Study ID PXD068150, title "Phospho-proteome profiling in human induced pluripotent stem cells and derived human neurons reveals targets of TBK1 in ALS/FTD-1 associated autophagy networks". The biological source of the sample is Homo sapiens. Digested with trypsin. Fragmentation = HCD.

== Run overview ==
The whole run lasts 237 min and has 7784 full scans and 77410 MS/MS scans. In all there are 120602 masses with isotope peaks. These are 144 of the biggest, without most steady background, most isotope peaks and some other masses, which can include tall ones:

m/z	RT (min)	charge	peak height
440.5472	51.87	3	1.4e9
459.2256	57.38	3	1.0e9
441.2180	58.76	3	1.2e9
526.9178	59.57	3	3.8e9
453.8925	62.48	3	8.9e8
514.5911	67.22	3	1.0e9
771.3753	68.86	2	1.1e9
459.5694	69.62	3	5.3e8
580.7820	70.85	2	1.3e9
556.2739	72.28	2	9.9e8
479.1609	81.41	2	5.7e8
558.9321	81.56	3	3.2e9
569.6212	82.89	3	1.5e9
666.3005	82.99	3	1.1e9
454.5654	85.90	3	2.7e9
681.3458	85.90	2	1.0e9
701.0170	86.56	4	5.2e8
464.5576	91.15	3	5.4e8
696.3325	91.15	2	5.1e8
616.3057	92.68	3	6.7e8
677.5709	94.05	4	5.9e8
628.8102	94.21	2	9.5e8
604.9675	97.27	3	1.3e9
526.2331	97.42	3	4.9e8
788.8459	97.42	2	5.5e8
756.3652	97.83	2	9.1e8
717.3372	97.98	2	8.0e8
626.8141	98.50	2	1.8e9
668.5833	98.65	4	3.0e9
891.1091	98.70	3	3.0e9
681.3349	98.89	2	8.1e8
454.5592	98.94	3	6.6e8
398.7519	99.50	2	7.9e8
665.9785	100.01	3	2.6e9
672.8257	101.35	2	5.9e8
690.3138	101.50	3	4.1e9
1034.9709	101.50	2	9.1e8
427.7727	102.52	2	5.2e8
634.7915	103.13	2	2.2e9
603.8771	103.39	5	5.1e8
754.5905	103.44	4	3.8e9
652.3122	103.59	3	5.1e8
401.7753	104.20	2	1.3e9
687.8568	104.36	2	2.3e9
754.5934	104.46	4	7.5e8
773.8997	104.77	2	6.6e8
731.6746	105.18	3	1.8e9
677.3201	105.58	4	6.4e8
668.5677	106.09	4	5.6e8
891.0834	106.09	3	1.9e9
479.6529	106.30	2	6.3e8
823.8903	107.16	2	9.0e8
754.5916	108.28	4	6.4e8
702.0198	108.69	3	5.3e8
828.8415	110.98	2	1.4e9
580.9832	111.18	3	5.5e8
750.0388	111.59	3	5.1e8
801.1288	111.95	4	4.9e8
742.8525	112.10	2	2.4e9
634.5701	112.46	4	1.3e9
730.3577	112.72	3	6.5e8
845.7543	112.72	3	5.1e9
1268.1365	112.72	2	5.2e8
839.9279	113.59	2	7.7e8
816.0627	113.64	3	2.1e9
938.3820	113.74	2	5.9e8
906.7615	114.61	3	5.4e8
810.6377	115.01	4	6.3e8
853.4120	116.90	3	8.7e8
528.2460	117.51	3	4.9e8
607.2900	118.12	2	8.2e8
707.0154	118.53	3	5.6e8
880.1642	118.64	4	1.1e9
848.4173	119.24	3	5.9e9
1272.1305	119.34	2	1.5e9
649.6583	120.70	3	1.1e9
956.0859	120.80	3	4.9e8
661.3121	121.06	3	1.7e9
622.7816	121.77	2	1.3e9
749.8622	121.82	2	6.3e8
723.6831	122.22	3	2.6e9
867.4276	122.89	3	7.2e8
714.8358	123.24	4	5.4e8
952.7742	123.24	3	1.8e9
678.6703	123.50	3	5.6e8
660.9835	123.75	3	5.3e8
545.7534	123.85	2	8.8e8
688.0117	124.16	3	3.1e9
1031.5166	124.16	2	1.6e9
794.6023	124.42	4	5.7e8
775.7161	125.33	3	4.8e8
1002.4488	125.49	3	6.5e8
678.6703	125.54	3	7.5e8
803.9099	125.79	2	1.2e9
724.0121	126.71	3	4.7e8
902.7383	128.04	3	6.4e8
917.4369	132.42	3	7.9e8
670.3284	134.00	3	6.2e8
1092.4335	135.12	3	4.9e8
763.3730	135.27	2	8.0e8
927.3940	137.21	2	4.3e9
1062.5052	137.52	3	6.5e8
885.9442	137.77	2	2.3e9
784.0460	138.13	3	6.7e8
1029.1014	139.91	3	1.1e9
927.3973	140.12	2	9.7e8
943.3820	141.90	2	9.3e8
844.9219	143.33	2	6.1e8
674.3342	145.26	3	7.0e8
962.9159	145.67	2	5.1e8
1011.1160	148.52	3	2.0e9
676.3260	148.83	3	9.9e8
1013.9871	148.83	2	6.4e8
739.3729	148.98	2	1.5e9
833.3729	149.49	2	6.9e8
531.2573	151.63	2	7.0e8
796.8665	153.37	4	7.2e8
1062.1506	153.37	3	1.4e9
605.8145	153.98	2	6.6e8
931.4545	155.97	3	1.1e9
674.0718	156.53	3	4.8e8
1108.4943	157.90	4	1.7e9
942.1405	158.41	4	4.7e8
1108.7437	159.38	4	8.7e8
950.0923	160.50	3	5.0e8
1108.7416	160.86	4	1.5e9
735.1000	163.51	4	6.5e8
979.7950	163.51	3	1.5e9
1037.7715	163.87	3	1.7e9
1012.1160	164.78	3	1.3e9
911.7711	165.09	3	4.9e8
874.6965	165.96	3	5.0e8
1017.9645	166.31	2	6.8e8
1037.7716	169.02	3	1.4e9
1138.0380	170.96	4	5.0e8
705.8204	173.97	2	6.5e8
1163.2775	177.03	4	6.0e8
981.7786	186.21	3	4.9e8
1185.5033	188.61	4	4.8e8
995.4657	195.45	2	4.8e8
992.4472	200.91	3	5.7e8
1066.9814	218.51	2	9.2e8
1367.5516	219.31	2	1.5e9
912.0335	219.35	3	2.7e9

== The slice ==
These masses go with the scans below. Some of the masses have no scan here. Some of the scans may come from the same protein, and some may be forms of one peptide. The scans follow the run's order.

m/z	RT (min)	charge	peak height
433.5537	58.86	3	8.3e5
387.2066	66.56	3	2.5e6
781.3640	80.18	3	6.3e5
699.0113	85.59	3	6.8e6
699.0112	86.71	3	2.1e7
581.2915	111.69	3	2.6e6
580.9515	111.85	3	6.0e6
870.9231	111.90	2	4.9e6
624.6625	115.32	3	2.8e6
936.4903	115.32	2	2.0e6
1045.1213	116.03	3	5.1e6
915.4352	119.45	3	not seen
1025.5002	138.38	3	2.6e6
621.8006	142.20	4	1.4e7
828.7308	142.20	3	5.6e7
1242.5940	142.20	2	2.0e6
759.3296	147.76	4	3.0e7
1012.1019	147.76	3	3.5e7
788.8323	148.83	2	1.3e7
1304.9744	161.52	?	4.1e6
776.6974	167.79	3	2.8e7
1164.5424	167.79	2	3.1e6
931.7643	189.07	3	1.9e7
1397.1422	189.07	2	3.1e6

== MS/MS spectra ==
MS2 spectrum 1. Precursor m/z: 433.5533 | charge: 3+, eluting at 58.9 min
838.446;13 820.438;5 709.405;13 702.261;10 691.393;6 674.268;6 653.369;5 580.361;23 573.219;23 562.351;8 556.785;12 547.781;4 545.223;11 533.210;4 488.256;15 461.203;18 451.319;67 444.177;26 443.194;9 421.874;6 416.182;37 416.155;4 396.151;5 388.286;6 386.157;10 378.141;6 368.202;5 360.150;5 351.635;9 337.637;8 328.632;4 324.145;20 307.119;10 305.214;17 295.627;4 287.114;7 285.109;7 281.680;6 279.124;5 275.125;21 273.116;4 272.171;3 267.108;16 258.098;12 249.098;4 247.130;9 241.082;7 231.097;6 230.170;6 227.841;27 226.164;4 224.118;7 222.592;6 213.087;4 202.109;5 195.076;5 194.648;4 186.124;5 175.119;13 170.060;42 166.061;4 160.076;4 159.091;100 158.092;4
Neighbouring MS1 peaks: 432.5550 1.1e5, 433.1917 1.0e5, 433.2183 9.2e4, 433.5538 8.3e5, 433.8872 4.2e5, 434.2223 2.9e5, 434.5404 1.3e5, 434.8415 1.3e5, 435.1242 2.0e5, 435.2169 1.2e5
Suggested sequence: WHHEEEK[+304.2071] (confidence 0.99)
Peak annotations: y1 451.319 | y1 2+ 226.164 | y2 580.361 | y3 709.405 | y4 838.446 | y5 2+ 488.256 | y6 2+ 556.785 | b2 324.145 | b3 461.203 | b4 2+ 295.627 | b5 2+ 360.150 | y2-H2O 562.351 | y2-H2O 2+ 281.680 | y3-H2O 691.393 | y4-H2O 820.438 | y6-H2O 2+ 547.781 | b3-H2O 443.194 | internal-HH-CO 247.130 | internal-HE-H2O 249.098 | internal-HE 267.108 | internal-HH 275.125 | internal-HEE-H2O 378.141 | internal-HEE 396.151 | internal-HHEE 533.210 | imm(W) 159.091 | whole tag 305.214

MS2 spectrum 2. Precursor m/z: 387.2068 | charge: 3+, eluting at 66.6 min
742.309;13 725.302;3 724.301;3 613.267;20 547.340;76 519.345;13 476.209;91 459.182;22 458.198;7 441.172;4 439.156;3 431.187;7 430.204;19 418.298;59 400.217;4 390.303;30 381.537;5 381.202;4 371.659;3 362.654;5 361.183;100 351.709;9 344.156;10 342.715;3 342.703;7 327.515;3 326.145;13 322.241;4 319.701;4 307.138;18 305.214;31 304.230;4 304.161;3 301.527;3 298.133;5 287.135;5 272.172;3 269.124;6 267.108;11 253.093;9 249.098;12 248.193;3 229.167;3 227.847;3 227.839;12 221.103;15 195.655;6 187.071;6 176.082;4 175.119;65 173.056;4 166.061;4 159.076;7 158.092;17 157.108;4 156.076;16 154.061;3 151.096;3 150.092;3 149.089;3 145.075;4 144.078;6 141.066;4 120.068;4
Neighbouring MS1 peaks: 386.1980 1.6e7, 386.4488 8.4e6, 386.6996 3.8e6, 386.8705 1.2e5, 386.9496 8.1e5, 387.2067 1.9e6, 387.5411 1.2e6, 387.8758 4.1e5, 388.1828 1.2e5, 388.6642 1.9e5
Suggested sequence: [+304.2071]-IEHN[+0.9840]GER (confidence 0.99)
Peak annotations: y1 175.119 | y2 304.161 | y3 361.183 | y4 476.209 | y5 613.267 | y5 2+ 307.138 | y6 742.309 | y6 2+ 371.659 | b1 418.298 | b2 547.340 | b3 2+ 342.703 | b4 2+ 400.217 | y1-H2O 157.108 | y1-NH3 158.092 | y2-NH3 287.135 | y3-NH3 344.156 | y4-H2O 458.198 | y4-NH3 459.182 | y5-H2O 2+ 298.133 | y6-H2O 724.301 | y6-H2O 2+ 362.654 | a1 390.303 | a2 519.345 | precursor-H2O 3+ 381.202 | internal-GE-CO 159.076 | internal-N[+0.9840]G 173.056 | internal-GE 187.071 | internal-EH-H2O 249.098 | internal-HN[+0.9840] 253.093 | internal-EH 267.108 | internal-EHN[+0.9840]G 439.156 | whole tag 305.214 | precursor-H2O 3+ iso1 381.537

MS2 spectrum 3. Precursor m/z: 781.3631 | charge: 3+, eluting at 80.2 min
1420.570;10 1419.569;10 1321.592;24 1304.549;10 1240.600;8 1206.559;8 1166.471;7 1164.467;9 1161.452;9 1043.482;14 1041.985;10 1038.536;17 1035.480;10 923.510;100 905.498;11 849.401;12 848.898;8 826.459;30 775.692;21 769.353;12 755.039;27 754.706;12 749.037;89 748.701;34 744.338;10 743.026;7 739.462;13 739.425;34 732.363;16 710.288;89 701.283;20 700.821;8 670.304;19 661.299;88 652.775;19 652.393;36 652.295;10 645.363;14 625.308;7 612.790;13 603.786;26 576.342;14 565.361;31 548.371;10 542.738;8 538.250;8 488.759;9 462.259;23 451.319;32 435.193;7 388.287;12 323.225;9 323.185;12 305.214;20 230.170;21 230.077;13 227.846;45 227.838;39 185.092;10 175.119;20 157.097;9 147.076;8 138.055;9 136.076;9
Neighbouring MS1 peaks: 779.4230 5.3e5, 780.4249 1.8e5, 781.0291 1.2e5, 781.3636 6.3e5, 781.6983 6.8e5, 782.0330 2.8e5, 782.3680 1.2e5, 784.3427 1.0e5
Suggested sequence: [+304.2071]-RDS[+79.9663]GSSQSDDPSSSNK[+304.2071] (confidence 0.80) or [+304.2071]-RDSGSS[+79.9663]QSDDPSSSNK[+304.2071] (confidence 0.10) or [+304.2071]-RDSGS[+79.9663]SQSDDPSSSNK[+304.2071] (confidence 0.10)
Peak annotations, taking the likeliest candidate: y1 451.319 | y2 565.361 | y3 652.393 | y4 739.425 | y5 826.459 | y6 923.510 | y6 2+ 462.259 | y7 1038.536 | y9 1240.600 | b2 576.342 | b9 1304.549 | b9 2+ 652.775 | b10 1419.569 | b10 2+ 710.288 | y6-H2O 905.498 | b3-H3PO4 645.363 | b3-H3PO4 2+ 323.185 | b5-H2O 2+ 435.193 | b7-H2O 2+ 542.738 | b9-H3PO4 1206.559 | b9-H3PO4 2+ 603.786 | b10-H3PO4 1321.592 | b10-H3PO4 2+ 661.299 | b10-H2O 2+ 701.283 | precursor-H3PO4 3+ 748.701 | precursor-NH3 3+ 775.692 | internal-PS-CO 157.097 | internal-PS 185.092 | whole tag 305.214 | precursor-H3PO4 3+ iso1 749.037 | b10 iso1 1420.570

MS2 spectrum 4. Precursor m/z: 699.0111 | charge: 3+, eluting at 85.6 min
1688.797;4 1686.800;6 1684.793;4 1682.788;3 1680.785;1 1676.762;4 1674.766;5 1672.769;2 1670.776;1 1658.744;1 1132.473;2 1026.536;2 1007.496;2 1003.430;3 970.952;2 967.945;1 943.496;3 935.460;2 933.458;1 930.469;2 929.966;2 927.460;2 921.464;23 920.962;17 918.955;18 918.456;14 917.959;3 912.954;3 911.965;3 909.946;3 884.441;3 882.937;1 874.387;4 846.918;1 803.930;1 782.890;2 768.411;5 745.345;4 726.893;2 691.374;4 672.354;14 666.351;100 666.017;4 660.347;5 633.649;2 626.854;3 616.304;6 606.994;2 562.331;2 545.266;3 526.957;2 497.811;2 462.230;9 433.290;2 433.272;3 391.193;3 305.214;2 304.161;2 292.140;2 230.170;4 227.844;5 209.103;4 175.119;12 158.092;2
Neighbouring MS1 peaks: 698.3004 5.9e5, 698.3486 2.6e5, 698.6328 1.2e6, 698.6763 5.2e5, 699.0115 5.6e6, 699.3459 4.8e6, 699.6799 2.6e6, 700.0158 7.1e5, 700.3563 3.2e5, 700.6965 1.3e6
Suggested sequence: [+304.2071]-QK[+304.2071]EEEEAT[+79.9663]ASER (confidence 0.99)
Peak annotations: y1 175.119 | y2 304.161 | y3 391.193 | y4 462.230 | b1 433.272 | b2 2+ 433.290 | b3 2+ 497.811 | b4 2+ 562.331 | b5 2+ 626.854 | b6 2+ 691.374 | b7 2+ 726.893 | y1-NH3 158.092 | y5-H3PO4 545.266 | y6-H3PO4 616.304 | y7-H3PO4 745.345 | y8-H3PO4 874.387 | y9-H3PO4 1003.430 | y10-H3PO4 1132.473 | y11-H3PO4 2+ 782.890 | b8-H3PO4 2+ 768.411 | b9-H3PO4 2+ 803.930 | b11-H3PO4 2+ 911.965 | precursor-H3PO4 3+ 666.351 | whole tag 305.214

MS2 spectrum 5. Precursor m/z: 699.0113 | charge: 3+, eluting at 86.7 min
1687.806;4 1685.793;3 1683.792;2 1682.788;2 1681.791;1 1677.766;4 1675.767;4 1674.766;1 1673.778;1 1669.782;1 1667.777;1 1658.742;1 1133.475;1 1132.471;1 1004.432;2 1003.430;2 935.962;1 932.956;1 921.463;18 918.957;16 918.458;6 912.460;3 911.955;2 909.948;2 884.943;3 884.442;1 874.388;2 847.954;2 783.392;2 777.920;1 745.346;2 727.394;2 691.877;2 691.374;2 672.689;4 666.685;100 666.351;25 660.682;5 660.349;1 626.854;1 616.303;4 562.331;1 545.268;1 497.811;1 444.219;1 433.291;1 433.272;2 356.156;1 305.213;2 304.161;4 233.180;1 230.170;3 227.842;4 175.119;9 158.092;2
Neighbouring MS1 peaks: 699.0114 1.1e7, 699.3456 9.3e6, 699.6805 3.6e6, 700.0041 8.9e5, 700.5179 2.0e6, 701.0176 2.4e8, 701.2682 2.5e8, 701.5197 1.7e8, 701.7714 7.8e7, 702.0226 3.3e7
The same precursor as scan 4. A modification may sit on another residue here, which would move the fragments between the two sites. Shared peaks include that scan's b1, b2 2+, b3 2+, b4 2+, b5 2+, b6 2+, y1 and y2.
Suggested sequence: [+304.2071]-QK[+304.2071]EEEEATAS[+79.9663]ER (confidence 0.85) or [+304.2071]-QK[+304.2071]EEEEAT[+79.9663]ASER (confidence 0.15)
Peak annotations, taking the likeliest candidate: y1 175.119 | y2 304.161 | b1 433.272 | b2 2+ 433.291 | b3 2+ 497.811 | b4 2+ 562.331 | b5 2+ 626.854 | b6 2+ 691.374 | y1-NH3 158.092 | y4-H3PO4 444.219 | y5-H3PO4 545.268 | y6-H3PO4 616.303 | y7-H3PO4 745.346 | y8-H3PO4 874.388 | y9-H3PO4 1003.430 | y10-H3PO4 1132.471 | precursor-H3PO4 3+ 666.351 | whole tag 305.213 | b6 2+ iso1 691.877 | y9-H3PO4 iso1 1004.432 | y10-H3PO4 iso1 1133.475

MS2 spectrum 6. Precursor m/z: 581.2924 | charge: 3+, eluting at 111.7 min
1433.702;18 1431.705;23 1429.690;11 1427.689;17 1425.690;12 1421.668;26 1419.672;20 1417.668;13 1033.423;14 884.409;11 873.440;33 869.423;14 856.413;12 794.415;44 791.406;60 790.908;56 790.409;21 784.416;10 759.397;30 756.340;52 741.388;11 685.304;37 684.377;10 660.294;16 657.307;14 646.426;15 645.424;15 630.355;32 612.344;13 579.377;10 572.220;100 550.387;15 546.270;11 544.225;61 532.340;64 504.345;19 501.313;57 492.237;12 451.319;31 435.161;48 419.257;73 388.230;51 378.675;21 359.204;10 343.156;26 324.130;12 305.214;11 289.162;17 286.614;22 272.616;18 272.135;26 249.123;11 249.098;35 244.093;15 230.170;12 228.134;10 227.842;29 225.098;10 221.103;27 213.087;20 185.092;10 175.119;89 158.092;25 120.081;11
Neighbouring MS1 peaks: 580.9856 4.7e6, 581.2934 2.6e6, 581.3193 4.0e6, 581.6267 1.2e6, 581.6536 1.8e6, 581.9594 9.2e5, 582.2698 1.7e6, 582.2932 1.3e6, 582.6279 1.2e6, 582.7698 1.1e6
Suggested sequence: unknown

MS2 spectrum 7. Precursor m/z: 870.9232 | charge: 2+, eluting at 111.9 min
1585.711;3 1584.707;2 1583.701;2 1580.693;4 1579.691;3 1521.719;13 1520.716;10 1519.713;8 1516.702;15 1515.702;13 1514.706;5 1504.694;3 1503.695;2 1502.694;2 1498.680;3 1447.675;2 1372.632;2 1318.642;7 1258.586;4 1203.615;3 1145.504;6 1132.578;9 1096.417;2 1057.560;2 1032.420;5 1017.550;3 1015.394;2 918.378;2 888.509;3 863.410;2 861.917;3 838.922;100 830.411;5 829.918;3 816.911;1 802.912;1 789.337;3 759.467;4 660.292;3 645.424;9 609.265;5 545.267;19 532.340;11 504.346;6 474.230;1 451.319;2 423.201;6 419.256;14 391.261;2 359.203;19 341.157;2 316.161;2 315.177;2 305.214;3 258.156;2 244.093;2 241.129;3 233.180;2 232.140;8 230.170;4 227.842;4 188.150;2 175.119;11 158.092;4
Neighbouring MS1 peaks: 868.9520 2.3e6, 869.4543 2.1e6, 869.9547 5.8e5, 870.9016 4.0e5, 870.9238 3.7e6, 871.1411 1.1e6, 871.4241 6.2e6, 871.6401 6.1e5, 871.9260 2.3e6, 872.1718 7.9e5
Suggested sequence: [+304.2071]-NIINEEDADTM[+15.9949]R (confidence 0.99)
Peak annotations: y1 175.119 | y3 423.201 | y5 609.265 | y9 1096.417 | b1 419.256 | b2 532.340 | b3 645.424 | b4 759.467 | b5 888.509 | b6 1017.550 | b7 1132.578 | b8 1203.615 | b9 1318.642 | y1-NH3 158.092 | y2-CH4SO 258.156 | y3-CH4SO 359.203 | y4-CH4SO 474.230 | y5-CH4SO 545.267 | y6-CH4SO 660.292 | y7-CH4SO 789.337 | y8-CH4SO 918.378 | y9-CH4SO 1032.420 | y10-CH4SO 1145.504 | y11-CH4SO 1258.586 | a1 391.261 | a2 504.346 | precursor-CH4SO 2+ 838.922 | precursor-H2O 2+ 861.917 | whole tag 305.214

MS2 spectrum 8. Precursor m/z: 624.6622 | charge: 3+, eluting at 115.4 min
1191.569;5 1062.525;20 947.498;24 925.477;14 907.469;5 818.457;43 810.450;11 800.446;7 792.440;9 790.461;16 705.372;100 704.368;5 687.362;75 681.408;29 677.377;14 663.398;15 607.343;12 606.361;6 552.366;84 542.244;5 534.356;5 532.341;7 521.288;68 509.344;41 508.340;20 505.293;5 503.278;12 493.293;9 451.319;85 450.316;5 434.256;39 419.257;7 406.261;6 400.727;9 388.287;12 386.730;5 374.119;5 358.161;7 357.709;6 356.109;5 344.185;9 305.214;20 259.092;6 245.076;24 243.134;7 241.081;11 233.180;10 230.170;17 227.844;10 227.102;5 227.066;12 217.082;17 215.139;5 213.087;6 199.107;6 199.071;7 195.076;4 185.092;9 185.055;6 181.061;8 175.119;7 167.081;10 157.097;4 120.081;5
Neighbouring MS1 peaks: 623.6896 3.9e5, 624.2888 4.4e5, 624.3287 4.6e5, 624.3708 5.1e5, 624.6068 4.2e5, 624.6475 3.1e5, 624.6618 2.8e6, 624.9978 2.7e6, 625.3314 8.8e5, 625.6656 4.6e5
Suggested sequence: [+304.2071]-ESPSLEDEETK[+304.2071] (confidence 0.99)
Peak annotations: y1 451.319 | y2 552.366 | y3 681.408 | y4 810.450 | y5 925.477 | b1 434.256 | b2 521.288 | b4 705.372 | b5 818.457 | b6 947.498 | b7 1062.525 | b8 1191.569 | y2-H2O 534.356 | y3-H2O 663.398 | y4-H2O 792.440 | y5-H2O 907.469 | b2-H2O 503.278 | b4-H2O 687.362 | b5-H2O 800.446 | a1 406.261 | a2 493.293 | a4 677.377 | a5 790.461 | internal-SP-CO 157.097 | internal-SP-H2O 167.081 | internal-SP 185.092 | internal-LE-CO 215.139 | internal-ED-CO 217.082 | internal-ED-H2O 227.066 | internal-EE-H2O 241.081 | internal-LE 243.134 | internal-ED 245.076 | internal-EE 259.092 | internal-EDE-H2O 356.109 | internal-LED 358.161 | internal-EDE 374.119 | internal-PSLED 542.244 | whole tag 305.214

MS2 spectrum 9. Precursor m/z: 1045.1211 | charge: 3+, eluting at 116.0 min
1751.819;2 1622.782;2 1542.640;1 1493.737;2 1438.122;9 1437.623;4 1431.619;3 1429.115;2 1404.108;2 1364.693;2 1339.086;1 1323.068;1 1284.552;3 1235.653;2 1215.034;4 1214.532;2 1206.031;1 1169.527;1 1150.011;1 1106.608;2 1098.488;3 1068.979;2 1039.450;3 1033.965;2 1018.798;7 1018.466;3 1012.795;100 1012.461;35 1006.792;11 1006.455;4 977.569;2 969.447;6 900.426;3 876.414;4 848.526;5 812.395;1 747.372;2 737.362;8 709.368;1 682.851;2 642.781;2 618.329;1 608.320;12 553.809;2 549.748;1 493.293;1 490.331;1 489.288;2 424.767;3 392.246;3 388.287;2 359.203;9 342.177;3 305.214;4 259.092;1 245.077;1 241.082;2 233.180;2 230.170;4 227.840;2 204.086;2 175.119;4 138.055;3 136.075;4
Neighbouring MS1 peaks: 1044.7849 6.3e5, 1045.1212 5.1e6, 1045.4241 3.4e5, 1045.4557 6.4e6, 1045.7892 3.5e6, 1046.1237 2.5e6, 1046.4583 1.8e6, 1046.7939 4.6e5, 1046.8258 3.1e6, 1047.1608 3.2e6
Suggested sequence: [+304.2071]-STDEYS[+79.9663]EADEEEEEEEGK[+304.2071]PSR (confidence 0.99)
Peak annotations: y1 175.119 | y3 359.203 | y5 848.526 | y5 2+ 424.767 | y6 977.569 | y6 2+ 489.288 | y7 1106.608 | y7 2+ 553.809 | y8 1235.653 | y8 2+ 618.329 | y9 1364.693 | y9 2+ 682.851 | y10 1493.737 | y10 2+ 747.372 | y11 1622.782 | y12 1751.819 | y12 2+ 876.414 | y14 2+ 969.447 | y15 2+ 1033.965 | b1 392.246 | b2 493.293 | b3 608.320 | b4 737.362 | b5 900.426 | y3-NH3 342.177 | y17-H3PO4 2+ 1150.011 | y18-H3PO4 2+ 1214.532 | b7-H3PO4 1098.488 | b8-H3PO4 1169.527 | b9-H3PO4 1284.552 | b11-H3PO4 1542.640 | b18-H3PO4 2+ 1339.086 | a4 709.368 | precursor-H3PO4 3+ 1012.461 | precursor-NH3 3+ 1039.450 | internal-EE-H2O 241.082 | internal-DE 245.077 | internal-EE 259.092 | internal-GK[+304.2071] 490.331 | imm(Y) 136.075 | whole tag 305.214 | precursor-H3PO4 3+ iso1 1012.795 | y18-H3PO4 2+ iso1 1215.034

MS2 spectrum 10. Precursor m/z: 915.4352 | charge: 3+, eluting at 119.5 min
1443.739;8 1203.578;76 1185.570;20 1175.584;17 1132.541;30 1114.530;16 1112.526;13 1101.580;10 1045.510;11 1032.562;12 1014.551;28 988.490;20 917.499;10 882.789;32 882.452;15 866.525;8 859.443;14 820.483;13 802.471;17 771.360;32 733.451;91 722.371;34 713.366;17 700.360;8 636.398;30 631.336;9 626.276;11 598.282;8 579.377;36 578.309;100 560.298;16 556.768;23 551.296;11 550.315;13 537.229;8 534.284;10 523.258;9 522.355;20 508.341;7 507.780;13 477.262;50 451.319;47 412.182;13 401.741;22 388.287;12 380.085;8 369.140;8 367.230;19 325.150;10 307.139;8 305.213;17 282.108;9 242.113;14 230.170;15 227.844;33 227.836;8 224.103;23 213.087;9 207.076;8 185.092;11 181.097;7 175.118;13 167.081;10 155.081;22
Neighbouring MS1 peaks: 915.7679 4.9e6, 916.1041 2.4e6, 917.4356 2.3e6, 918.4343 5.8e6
Suggested sequence: [+304.2071]-GDTPPSEGSAPGSTSPDS[+79.9663]PGGAK[+304.2071] (confidence 0.98)
Peak annotations: y1 451.319 | y2 522.355 | y3 579.377 | y4 636.398 | y5 733.451 | y5 2+ 367.230 | y8 1112.526 | y8 2+ 556.768 | y13 2+ 771.360 | b2 477.262 | b3 578.309 | b6 859.443 | b7 988.490 | b8 1045.510 | b9 1132.541 | b10 1203.578 | y6-H3PO4 802.471 | y6-H3PO4 2+ 401.741 | y7-H3PO4 917.499 | y8-H3PO4 1014.551 | y8-H3PO4 2+ 507.780 | y9-H3PO4 1101.580 | y9-H3PO4 2+ 551.296 | y13-H3PO4 1443.739 | y13-H3PO4 2+ 722.371 | b3-H2O 560.298 | b9-H2O 1114.530 | b10-H2O 1185.570 | a3 550.315 | a10 1175.584 | internal-PG 155.081 | internal-PS-H2O 167.081 | internal-PS 185.092 | internal-PD 213.087 | internal-PGS-H2O 224.103 | internal-PGS 242.113 | internal-PDS[+79.9663] 380.085 | whole tag 305.213

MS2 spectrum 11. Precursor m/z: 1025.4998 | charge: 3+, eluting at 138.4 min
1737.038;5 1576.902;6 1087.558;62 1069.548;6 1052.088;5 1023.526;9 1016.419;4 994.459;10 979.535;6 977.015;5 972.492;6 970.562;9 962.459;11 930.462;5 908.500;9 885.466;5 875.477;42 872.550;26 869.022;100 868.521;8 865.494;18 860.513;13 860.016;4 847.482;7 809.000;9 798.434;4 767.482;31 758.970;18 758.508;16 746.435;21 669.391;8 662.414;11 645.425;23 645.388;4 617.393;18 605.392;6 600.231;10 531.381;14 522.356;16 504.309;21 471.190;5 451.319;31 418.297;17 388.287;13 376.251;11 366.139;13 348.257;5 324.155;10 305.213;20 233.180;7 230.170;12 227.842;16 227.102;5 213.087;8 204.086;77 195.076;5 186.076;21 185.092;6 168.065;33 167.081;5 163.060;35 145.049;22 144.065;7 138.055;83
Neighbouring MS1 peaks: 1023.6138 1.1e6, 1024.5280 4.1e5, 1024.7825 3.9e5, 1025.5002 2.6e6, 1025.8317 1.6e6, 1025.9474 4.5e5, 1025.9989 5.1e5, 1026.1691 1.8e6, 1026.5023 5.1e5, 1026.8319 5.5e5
Suggested sequence: [+304.2071]-AQIEEPDPPEM[+15.9949]ETSLDSSEM[+15.9949]AK[+304.2071] (confidence 0.90)
Peak annotations: y1 451.319 | y2 522.356 | y3 669.391 | y4 798.434 | y5 885.466 | y6 972.492 | y15 2+ 994.459 | b1 376.251 | b2 504.309 | b3 617.393 | b4 746.435 | b5 875.477 | b7 1087.558 | y3-CH4SO 605.392 | y6-CH4SO 908.500 | y7-CH4SO 1023.526 | y15-CH4SO 2+ 962.459 | b7-H2O 1069.548 | a1 348.257 | a5 847.482 | internal-PPE 324.155 | internal-PPEM[+15.9949] 471.190 | internal-PPEM[+15.9949]E 600.231 | whole tag 305.213

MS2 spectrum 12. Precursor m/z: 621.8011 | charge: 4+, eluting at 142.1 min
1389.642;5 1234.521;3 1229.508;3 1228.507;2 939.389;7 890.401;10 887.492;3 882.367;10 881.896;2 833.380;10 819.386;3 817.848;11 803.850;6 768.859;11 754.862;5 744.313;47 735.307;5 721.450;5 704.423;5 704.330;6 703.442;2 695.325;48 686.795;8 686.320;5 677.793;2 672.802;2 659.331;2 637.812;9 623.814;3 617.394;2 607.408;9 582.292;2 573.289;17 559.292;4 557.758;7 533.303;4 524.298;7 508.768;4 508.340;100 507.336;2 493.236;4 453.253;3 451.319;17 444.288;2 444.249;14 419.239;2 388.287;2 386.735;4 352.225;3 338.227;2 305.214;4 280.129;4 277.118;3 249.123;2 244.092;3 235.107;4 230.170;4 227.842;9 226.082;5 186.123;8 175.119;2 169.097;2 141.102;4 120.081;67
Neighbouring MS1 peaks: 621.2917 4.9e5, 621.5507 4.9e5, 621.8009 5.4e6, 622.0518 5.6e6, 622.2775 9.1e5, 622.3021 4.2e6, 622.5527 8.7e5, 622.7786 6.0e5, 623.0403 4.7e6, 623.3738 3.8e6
Suggested sequence: [+304.2071]-RIES[+79.9663]DEEEDFENVGK[+304.2071] (confidence 0.99)
Peak annotations: y1 451.319 | y2 508.340 | y3 607.408 | y4 721.450 | b3 703.442 | b3 2+ 352.225 | b5 2+ 493.236 | b6 2+ 557.758 | b8 2+ 686.795 | b9 2+ 744.313 | b10 2+ 817.848 | b11 2+ 882.367 | b12 2+ 939.389 | y4-NH3 704.423 | b4-H3PO4 2+ 386.735 | b5-H3PO4 887.492 | b5-H3PO4 2+ 444.249 | b6-H3PO4 2+ 508.768 | b7-H3PO4 2+ 573.289 | b8-H3PO4 2+ 637.812 | b8-H2O 2+ 677.793 | b9-H3PO4 1389.642 | b9-H3PO4 2+ 695.325 | b9-H2O 2+ 735.307 | b10-H3PO4 2+ 768.859 | b11-H3PO4 2+ 833.380 | b12-H3PO4 2+ 890.401 | internal-EN-H2O 226.082 | internal-EN 244.092 | internal-FE-CO 249.123 | internal-FE 277.118 | imm(F) 120.081 | whole tag 305.214

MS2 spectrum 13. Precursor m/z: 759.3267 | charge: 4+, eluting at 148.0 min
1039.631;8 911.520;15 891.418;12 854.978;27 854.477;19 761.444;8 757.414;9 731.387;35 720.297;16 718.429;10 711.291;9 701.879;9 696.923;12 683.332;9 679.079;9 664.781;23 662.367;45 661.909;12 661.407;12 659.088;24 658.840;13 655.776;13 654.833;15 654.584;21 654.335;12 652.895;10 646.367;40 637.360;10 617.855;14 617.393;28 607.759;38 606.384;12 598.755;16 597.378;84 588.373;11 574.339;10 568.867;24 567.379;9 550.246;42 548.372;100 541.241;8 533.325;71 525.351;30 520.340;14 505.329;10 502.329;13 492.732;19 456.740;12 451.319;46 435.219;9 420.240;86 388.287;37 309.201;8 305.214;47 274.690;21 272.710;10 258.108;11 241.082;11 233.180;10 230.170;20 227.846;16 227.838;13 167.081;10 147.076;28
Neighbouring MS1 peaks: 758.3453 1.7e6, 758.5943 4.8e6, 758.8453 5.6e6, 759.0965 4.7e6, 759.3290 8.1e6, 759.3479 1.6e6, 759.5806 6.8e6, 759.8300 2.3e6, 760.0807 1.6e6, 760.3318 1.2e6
Suggested sequence: [+304.2071]-DLES[+79.9663]C[+57.0215]S[+79.9663]DDDNQGSK[+304.2071]S[+79.9663]PK[+304.2071] (confidence 0.95)
Peak annotations: y1 451.319 | y2 548.372 | y2 2+ 274.690 | y4 2+ 574.339 | y5 2+ 617.855 | y6 2+ 646.367 | b1 420.240 | b2 533.325 | b3 662.367 | y3-H3PO4 617.393 | y3-H3PO4 2+ 309.201 | y4-H3PO4 2+ 525.351 | y5-H3PO4 2+ 568.867 | y6-H3PO4 2+ 597.378 | y6-H2O 2+ 637.360 | y7-H3PO4 2+ 661.407 | y7-NH3 2+ 701.879 | y8-H3PO4 2+ 718.429 | b4-H3PO4 731.387 | b5-H3PO4 891.418 | a2 505.329 | internal-SK[+304.2071]-H2O 502.329 | internal-SK[+304.2071] 520.340 | whole tag 305.214 | y7-H3PO4 2+ iso1 661.909

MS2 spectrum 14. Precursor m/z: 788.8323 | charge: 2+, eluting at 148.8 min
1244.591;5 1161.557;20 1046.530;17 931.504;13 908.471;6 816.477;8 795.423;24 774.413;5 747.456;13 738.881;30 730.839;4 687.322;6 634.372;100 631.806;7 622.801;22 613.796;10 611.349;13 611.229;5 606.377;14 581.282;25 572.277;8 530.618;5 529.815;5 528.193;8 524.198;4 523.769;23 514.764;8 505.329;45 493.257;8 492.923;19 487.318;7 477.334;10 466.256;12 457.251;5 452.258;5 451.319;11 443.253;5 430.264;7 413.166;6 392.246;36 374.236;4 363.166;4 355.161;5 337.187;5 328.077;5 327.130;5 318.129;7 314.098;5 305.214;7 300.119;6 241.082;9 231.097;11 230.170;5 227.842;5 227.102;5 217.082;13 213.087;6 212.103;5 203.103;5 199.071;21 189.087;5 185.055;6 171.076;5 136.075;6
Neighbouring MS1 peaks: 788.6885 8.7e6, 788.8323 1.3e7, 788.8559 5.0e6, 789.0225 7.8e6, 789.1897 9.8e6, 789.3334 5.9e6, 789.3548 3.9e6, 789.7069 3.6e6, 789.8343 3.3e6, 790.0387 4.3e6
Suggested sequence: no peptide assigned

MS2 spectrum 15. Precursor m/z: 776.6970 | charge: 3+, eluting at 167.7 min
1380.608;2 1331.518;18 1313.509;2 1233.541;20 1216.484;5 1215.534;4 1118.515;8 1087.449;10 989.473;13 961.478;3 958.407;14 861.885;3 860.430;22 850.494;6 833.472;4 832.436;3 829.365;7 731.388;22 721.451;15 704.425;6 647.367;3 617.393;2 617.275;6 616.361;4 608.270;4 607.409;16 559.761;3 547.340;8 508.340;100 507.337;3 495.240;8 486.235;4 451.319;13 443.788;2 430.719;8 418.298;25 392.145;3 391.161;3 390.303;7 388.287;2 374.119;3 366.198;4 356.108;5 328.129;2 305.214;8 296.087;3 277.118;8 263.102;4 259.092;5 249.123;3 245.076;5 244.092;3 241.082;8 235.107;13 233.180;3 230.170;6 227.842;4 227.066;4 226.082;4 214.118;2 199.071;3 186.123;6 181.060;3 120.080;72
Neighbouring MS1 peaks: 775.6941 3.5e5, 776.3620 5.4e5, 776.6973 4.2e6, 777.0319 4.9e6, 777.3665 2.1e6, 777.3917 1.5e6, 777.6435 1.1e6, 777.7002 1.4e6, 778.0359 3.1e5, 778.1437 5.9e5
Against scan 12, the neutral mass is about 156.11 Da lighter. The peaks in common include that scan's y1, y2, y3 and y4. Shifted by that mass: scan 12's b3 to 547.340 (b2 here).
Suggested sequence: [+304.2071]-IES[+79.9663]DEEEDFENVGK[+304.2071] (confidence 0.99)
Peak annotations: y1 451.319 | y2 508.340 | y3 607.409 | y4 721.451 | y5 850.494 | b1 418.298 | b2 547.340 | b4 829.365 | b5 958.407 | b6 1087.449 | b7 1216.484 | b8 1331.518 | y4-NH3 704.425 | y5-NH3 833.472 | b3-H3PO4 616.361 | b4-H3PO4 731.388 | b5-H3PO4 860.430 | b6-H3PO4 989.473 | b7-H3PO4 1118.515 | b8-H3PO4 1233.541 | b8-H2O 1313.509 | b9-H3PO4 1380.608 | a1 390.303 | internal-NV-CO 186.123 | internal-NV 214.118 | internal-EN-H2O 226.082 | internal-DE-H2O 227.066 | internal-DF-CO 235.107 | internal-EE-H2O 241.082 | internal-EN 244.092 | internal-DE 245.076 | internal-FE-CO 249.123 | internal-EE 259.092 | internal-DF 263.102 | internal-FE 277.118 | internal-DEE-H2O 356.108 | internal-DEE 374.119 | internal-FEN 391.161 | internal-EDF 392.145 | imm(F) 120.080 | whole tag 305.214

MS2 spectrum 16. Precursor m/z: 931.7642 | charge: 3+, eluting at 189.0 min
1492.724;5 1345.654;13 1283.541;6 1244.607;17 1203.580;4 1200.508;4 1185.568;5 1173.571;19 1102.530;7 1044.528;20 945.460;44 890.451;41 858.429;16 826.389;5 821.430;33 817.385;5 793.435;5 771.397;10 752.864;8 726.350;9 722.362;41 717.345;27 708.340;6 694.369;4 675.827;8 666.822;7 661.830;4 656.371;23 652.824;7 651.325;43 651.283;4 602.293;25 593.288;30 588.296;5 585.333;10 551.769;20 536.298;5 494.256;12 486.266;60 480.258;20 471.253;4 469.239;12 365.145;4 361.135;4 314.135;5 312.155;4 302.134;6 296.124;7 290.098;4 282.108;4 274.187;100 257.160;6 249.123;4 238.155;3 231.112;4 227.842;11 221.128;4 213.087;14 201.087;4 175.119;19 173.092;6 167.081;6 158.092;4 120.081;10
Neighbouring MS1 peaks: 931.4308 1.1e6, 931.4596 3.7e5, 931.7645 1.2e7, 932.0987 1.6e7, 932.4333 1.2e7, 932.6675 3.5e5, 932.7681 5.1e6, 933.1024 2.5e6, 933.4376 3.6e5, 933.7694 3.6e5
Suggested sequence: [+304.2071]-GSSDAVS[+79.9663]PDTFTAEVSSDAVPDVR (confidence 0.99)
Peak annotations: y1 175.119 | y2 274.187 | y4 486.266 | y5 585.333 | y6 656.371 | y7 771.397 | y8 858.429 | y9 945.460 | y10 1044.528 | y11 1173.571 | y12 1244.607 | y13 1345.654 | y14 1492.724 | b3 536.298 | b4 651.325 | b5 722.362 | b6 821.430 | b9 1200.508 | y1-NH3 158.092 | y2-NH3 257.160 | y4-NH3 469.239 | b7-H3PO4 890.451 | b9-H3PO4 1102.530 | b10-H3PO4 1203.580 | b10-H2O 1283.541 | a5 694.369 | a6 793.435 | internal-TA 173.092 | internal-AE 201.087 | internal-PD 213.087 | internal-TF-CO 221.128 | internal-TF-H2O 231.112 | internal-TF 249.123 | internal-SSD 290.098 | internal-PDT-H2O 296.124 | internal-TAE 302.134 | internal-VPD 312.155 | internal-PDT 314.135 | internal-SSDA 361.135 | imm(F) 120.081

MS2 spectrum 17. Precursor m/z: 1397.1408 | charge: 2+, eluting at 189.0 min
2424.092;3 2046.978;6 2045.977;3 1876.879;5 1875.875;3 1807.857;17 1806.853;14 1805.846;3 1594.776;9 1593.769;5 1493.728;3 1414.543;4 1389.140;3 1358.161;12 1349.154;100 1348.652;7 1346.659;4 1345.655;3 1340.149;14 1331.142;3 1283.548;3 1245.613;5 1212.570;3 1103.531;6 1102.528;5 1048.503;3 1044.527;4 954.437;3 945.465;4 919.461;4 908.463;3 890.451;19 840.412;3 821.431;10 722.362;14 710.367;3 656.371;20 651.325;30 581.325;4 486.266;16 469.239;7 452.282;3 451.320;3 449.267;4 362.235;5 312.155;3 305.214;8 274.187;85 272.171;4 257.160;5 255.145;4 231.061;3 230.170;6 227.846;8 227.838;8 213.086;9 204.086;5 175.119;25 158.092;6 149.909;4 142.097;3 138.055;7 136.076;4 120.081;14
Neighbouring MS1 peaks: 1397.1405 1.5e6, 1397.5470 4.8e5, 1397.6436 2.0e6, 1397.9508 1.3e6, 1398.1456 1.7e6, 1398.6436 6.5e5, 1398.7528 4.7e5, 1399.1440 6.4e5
The same neutral mass as scan 16, at another charge and at about the same time. The peaks in common include scan 16's b6, y1, y2, y4, y6, y9, y10 and y13.
Suggested sequence: [+304.2071]-GSSDAVS[+79.9663]PDTFTAEVSSDAVPDVR (confidence 0.99)
Peak annotations: y1 175.119 | y2 274.187 | y4 486.266 | y6 656.371 | y9 945.465 | y10 1044.527 | y13 1345.655 | y15 1593.769 | y17 1805.846 | b1 362.235 | b2 449.267 | b4 651.325 | b5 722.362 | b6 821.431 | y1-NH3 158.092 | y2-NH3 257.160 | y4-NH3 469.239 | y8-H2O 840.412 | b7-H3PO4 890.451 | b9-H3PO4 1102.528 | b10-H2O 1283.548 | internal-PD 213.086 | internal-VPD 312.155 | imm(F) 120.081 | whole tag 305.214 | b9-H3PO4 iso1 1103.531 | y13 iso1 1346.659 | y15 iso1 1594.776

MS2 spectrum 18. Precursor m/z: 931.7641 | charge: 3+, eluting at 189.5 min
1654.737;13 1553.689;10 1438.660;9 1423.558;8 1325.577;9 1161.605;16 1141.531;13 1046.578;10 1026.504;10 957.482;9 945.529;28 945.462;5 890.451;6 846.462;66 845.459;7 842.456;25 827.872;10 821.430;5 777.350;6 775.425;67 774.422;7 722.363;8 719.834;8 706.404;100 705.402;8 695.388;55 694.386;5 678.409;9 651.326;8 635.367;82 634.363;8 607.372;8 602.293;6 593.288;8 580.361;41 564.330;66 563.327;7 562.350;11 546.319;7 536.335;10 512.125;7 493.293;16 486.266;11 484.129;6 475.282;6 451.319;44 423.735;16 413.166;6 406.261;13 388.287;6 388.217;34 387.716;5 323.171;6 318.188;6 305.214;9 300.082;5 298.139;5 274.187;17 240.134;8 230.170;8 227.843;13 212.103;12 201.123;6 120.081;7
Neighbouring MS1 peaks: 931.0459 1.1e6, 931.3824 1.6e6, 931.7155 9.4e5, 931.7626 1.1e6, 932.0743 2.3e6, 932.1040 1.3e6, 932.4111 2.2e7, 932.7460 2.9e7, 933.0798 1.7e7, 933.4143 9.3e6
Same precursor as scan 16. Shared peaks include scan 16's b4, b5, b6, y2, y4 and y9.
Suggested sequence: [+304.2071]-GSSDAVS[+79.9663]PDTFTAEVSSDAVPDVR (confidence 0.85)
Peak annotations: y2 274.187 | y4 486.266 | y9 945.462 | b4 651.326 | b5 722.363 | b6 821.430 | b7-H3PO4 890.451 | imm(F) 120.081 | whole tag 305.214

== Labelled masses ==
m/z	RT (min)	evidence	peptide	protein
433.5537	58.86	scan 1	WHHEEEK[+304.2071]	GPATCH4
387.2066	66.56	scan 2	[+304.2071]-IEHN[+0.9840]GER	CDCA2
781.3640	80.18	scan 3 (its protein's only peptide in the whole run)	[+304.2071]-RDS[+79.9663]GSSQSDDPSSSNK[+304.2071] (site uncertain)	TMEM200C (rests on one peptide)
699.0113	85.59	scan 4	[+304.2071]-QK[+304.2071]EEEEAT[+79.9663]ASER	GPATCH4
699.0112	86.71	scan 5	[+304.2071]-QK[+304.2071]EEEEATAS[+79.9663]ER (site uncertain)	GPATCH4
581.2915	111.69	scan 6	no label	-
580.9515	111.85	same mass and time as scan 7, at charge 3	[+304.2071]-NIINEEDADTM[+15.9949]R	RSF1
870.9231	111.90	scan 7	[+304.2071]-NIINEEDADTM[+15.9949]R	RSF1
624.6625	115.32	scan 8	[+304.2071]-ESPSLEDEETK[+304.2071]	RSF1
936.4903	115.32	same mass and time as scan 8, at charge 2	[+304.2071]-ESPSLEDEETK[+304.2071]	RSF1
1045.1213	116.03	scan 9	[+304.2071]-STDEYS[+79.9663]EADEEEEEEEGK[+304.2071]PSR	RSF1
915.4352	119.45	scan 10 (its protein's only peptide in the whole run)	[+304.2071]-GDTPPSEGSAPGSTSPDS[+79.9663]PGGAK[+304.2071]	MAP3K12 (rests on one peptide)
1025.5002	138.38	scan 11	[+304.2071]-AQIEEPDPPEM[+15.9949]ETSLDSSEM[+15.9949]AK[+304.2071]	RSF1
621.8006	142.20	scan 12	[+304.2071]-RIES[+79.9663]DEEEDFENVGK[+304.2071]	RSF1
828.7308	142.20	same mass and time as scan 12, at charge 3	[+304.2071]-RIES[+79.9663]DEEEDFENVGK[+304.2071]	RSF1
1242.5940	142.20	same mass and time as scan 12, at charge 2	[+304.2071]-RIES[+79.9663]DEEEDFENVGK[+304.2071]	RSF1
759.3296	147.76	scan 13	[+304.2071]-DLES[+79.9663]C[+57.0215]S[+79.9663]DDDNQGSK[+304.2071]S[+79.9663]PK[+304.2071]	GPATCH4
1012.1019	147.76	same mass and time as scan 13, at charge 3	[+304.2071]-DLES[+79.9663]C[+57.0215]S[+79.9663]DDDNQGSK[+304.2071]S[+79.9663]PK[+304.2071]	GPATCH4
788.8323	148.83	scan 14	no label	-
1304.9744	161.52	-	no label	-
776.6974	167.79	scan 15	[+304.2071]-IES[+79.9663]DEEEDFENVGK[+304.2071]	RSF1
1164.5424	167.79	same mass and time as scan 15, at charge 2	[+304.2071]-IES[+79.9663]DEEEDFENVGK[+304.2071]	RSF1
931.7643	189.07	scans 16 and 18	[+304.2071]-GSSDAVS[+79.9663]PDTFTAEVSSDAVPDVR	CDCA2
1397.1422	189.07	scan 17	[+304.2071]-GSSDAVS[+79.9663]PDTFTAEVSSDAVPDVR	CDCA2

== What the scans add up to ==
- Scans 1, 4, 5 and 13: 3 peptides of G patch domain-containing protein 4 (GPATCH4, Q5T3I0). These scans cover residues 125-141, 211-222 and 296-302 of its 446 residues.
- Scans 2, 16, 17 and 18: 2 peptides of Cell division cycle-associated protein 2 (CDCA2, Q69YH5). These scans cover residues 285-308 and 1015-1021 of its 1023 residues.
- Scans 7, 8, 9, 11, 12 and 15: 6 peptides of Remodeling and spacing factor 1 (RSF1, Q96T23). These scans cover residues 139-150, 226-236, 527-548, 1277-1297 and 1342-1356 of its 1441 residues.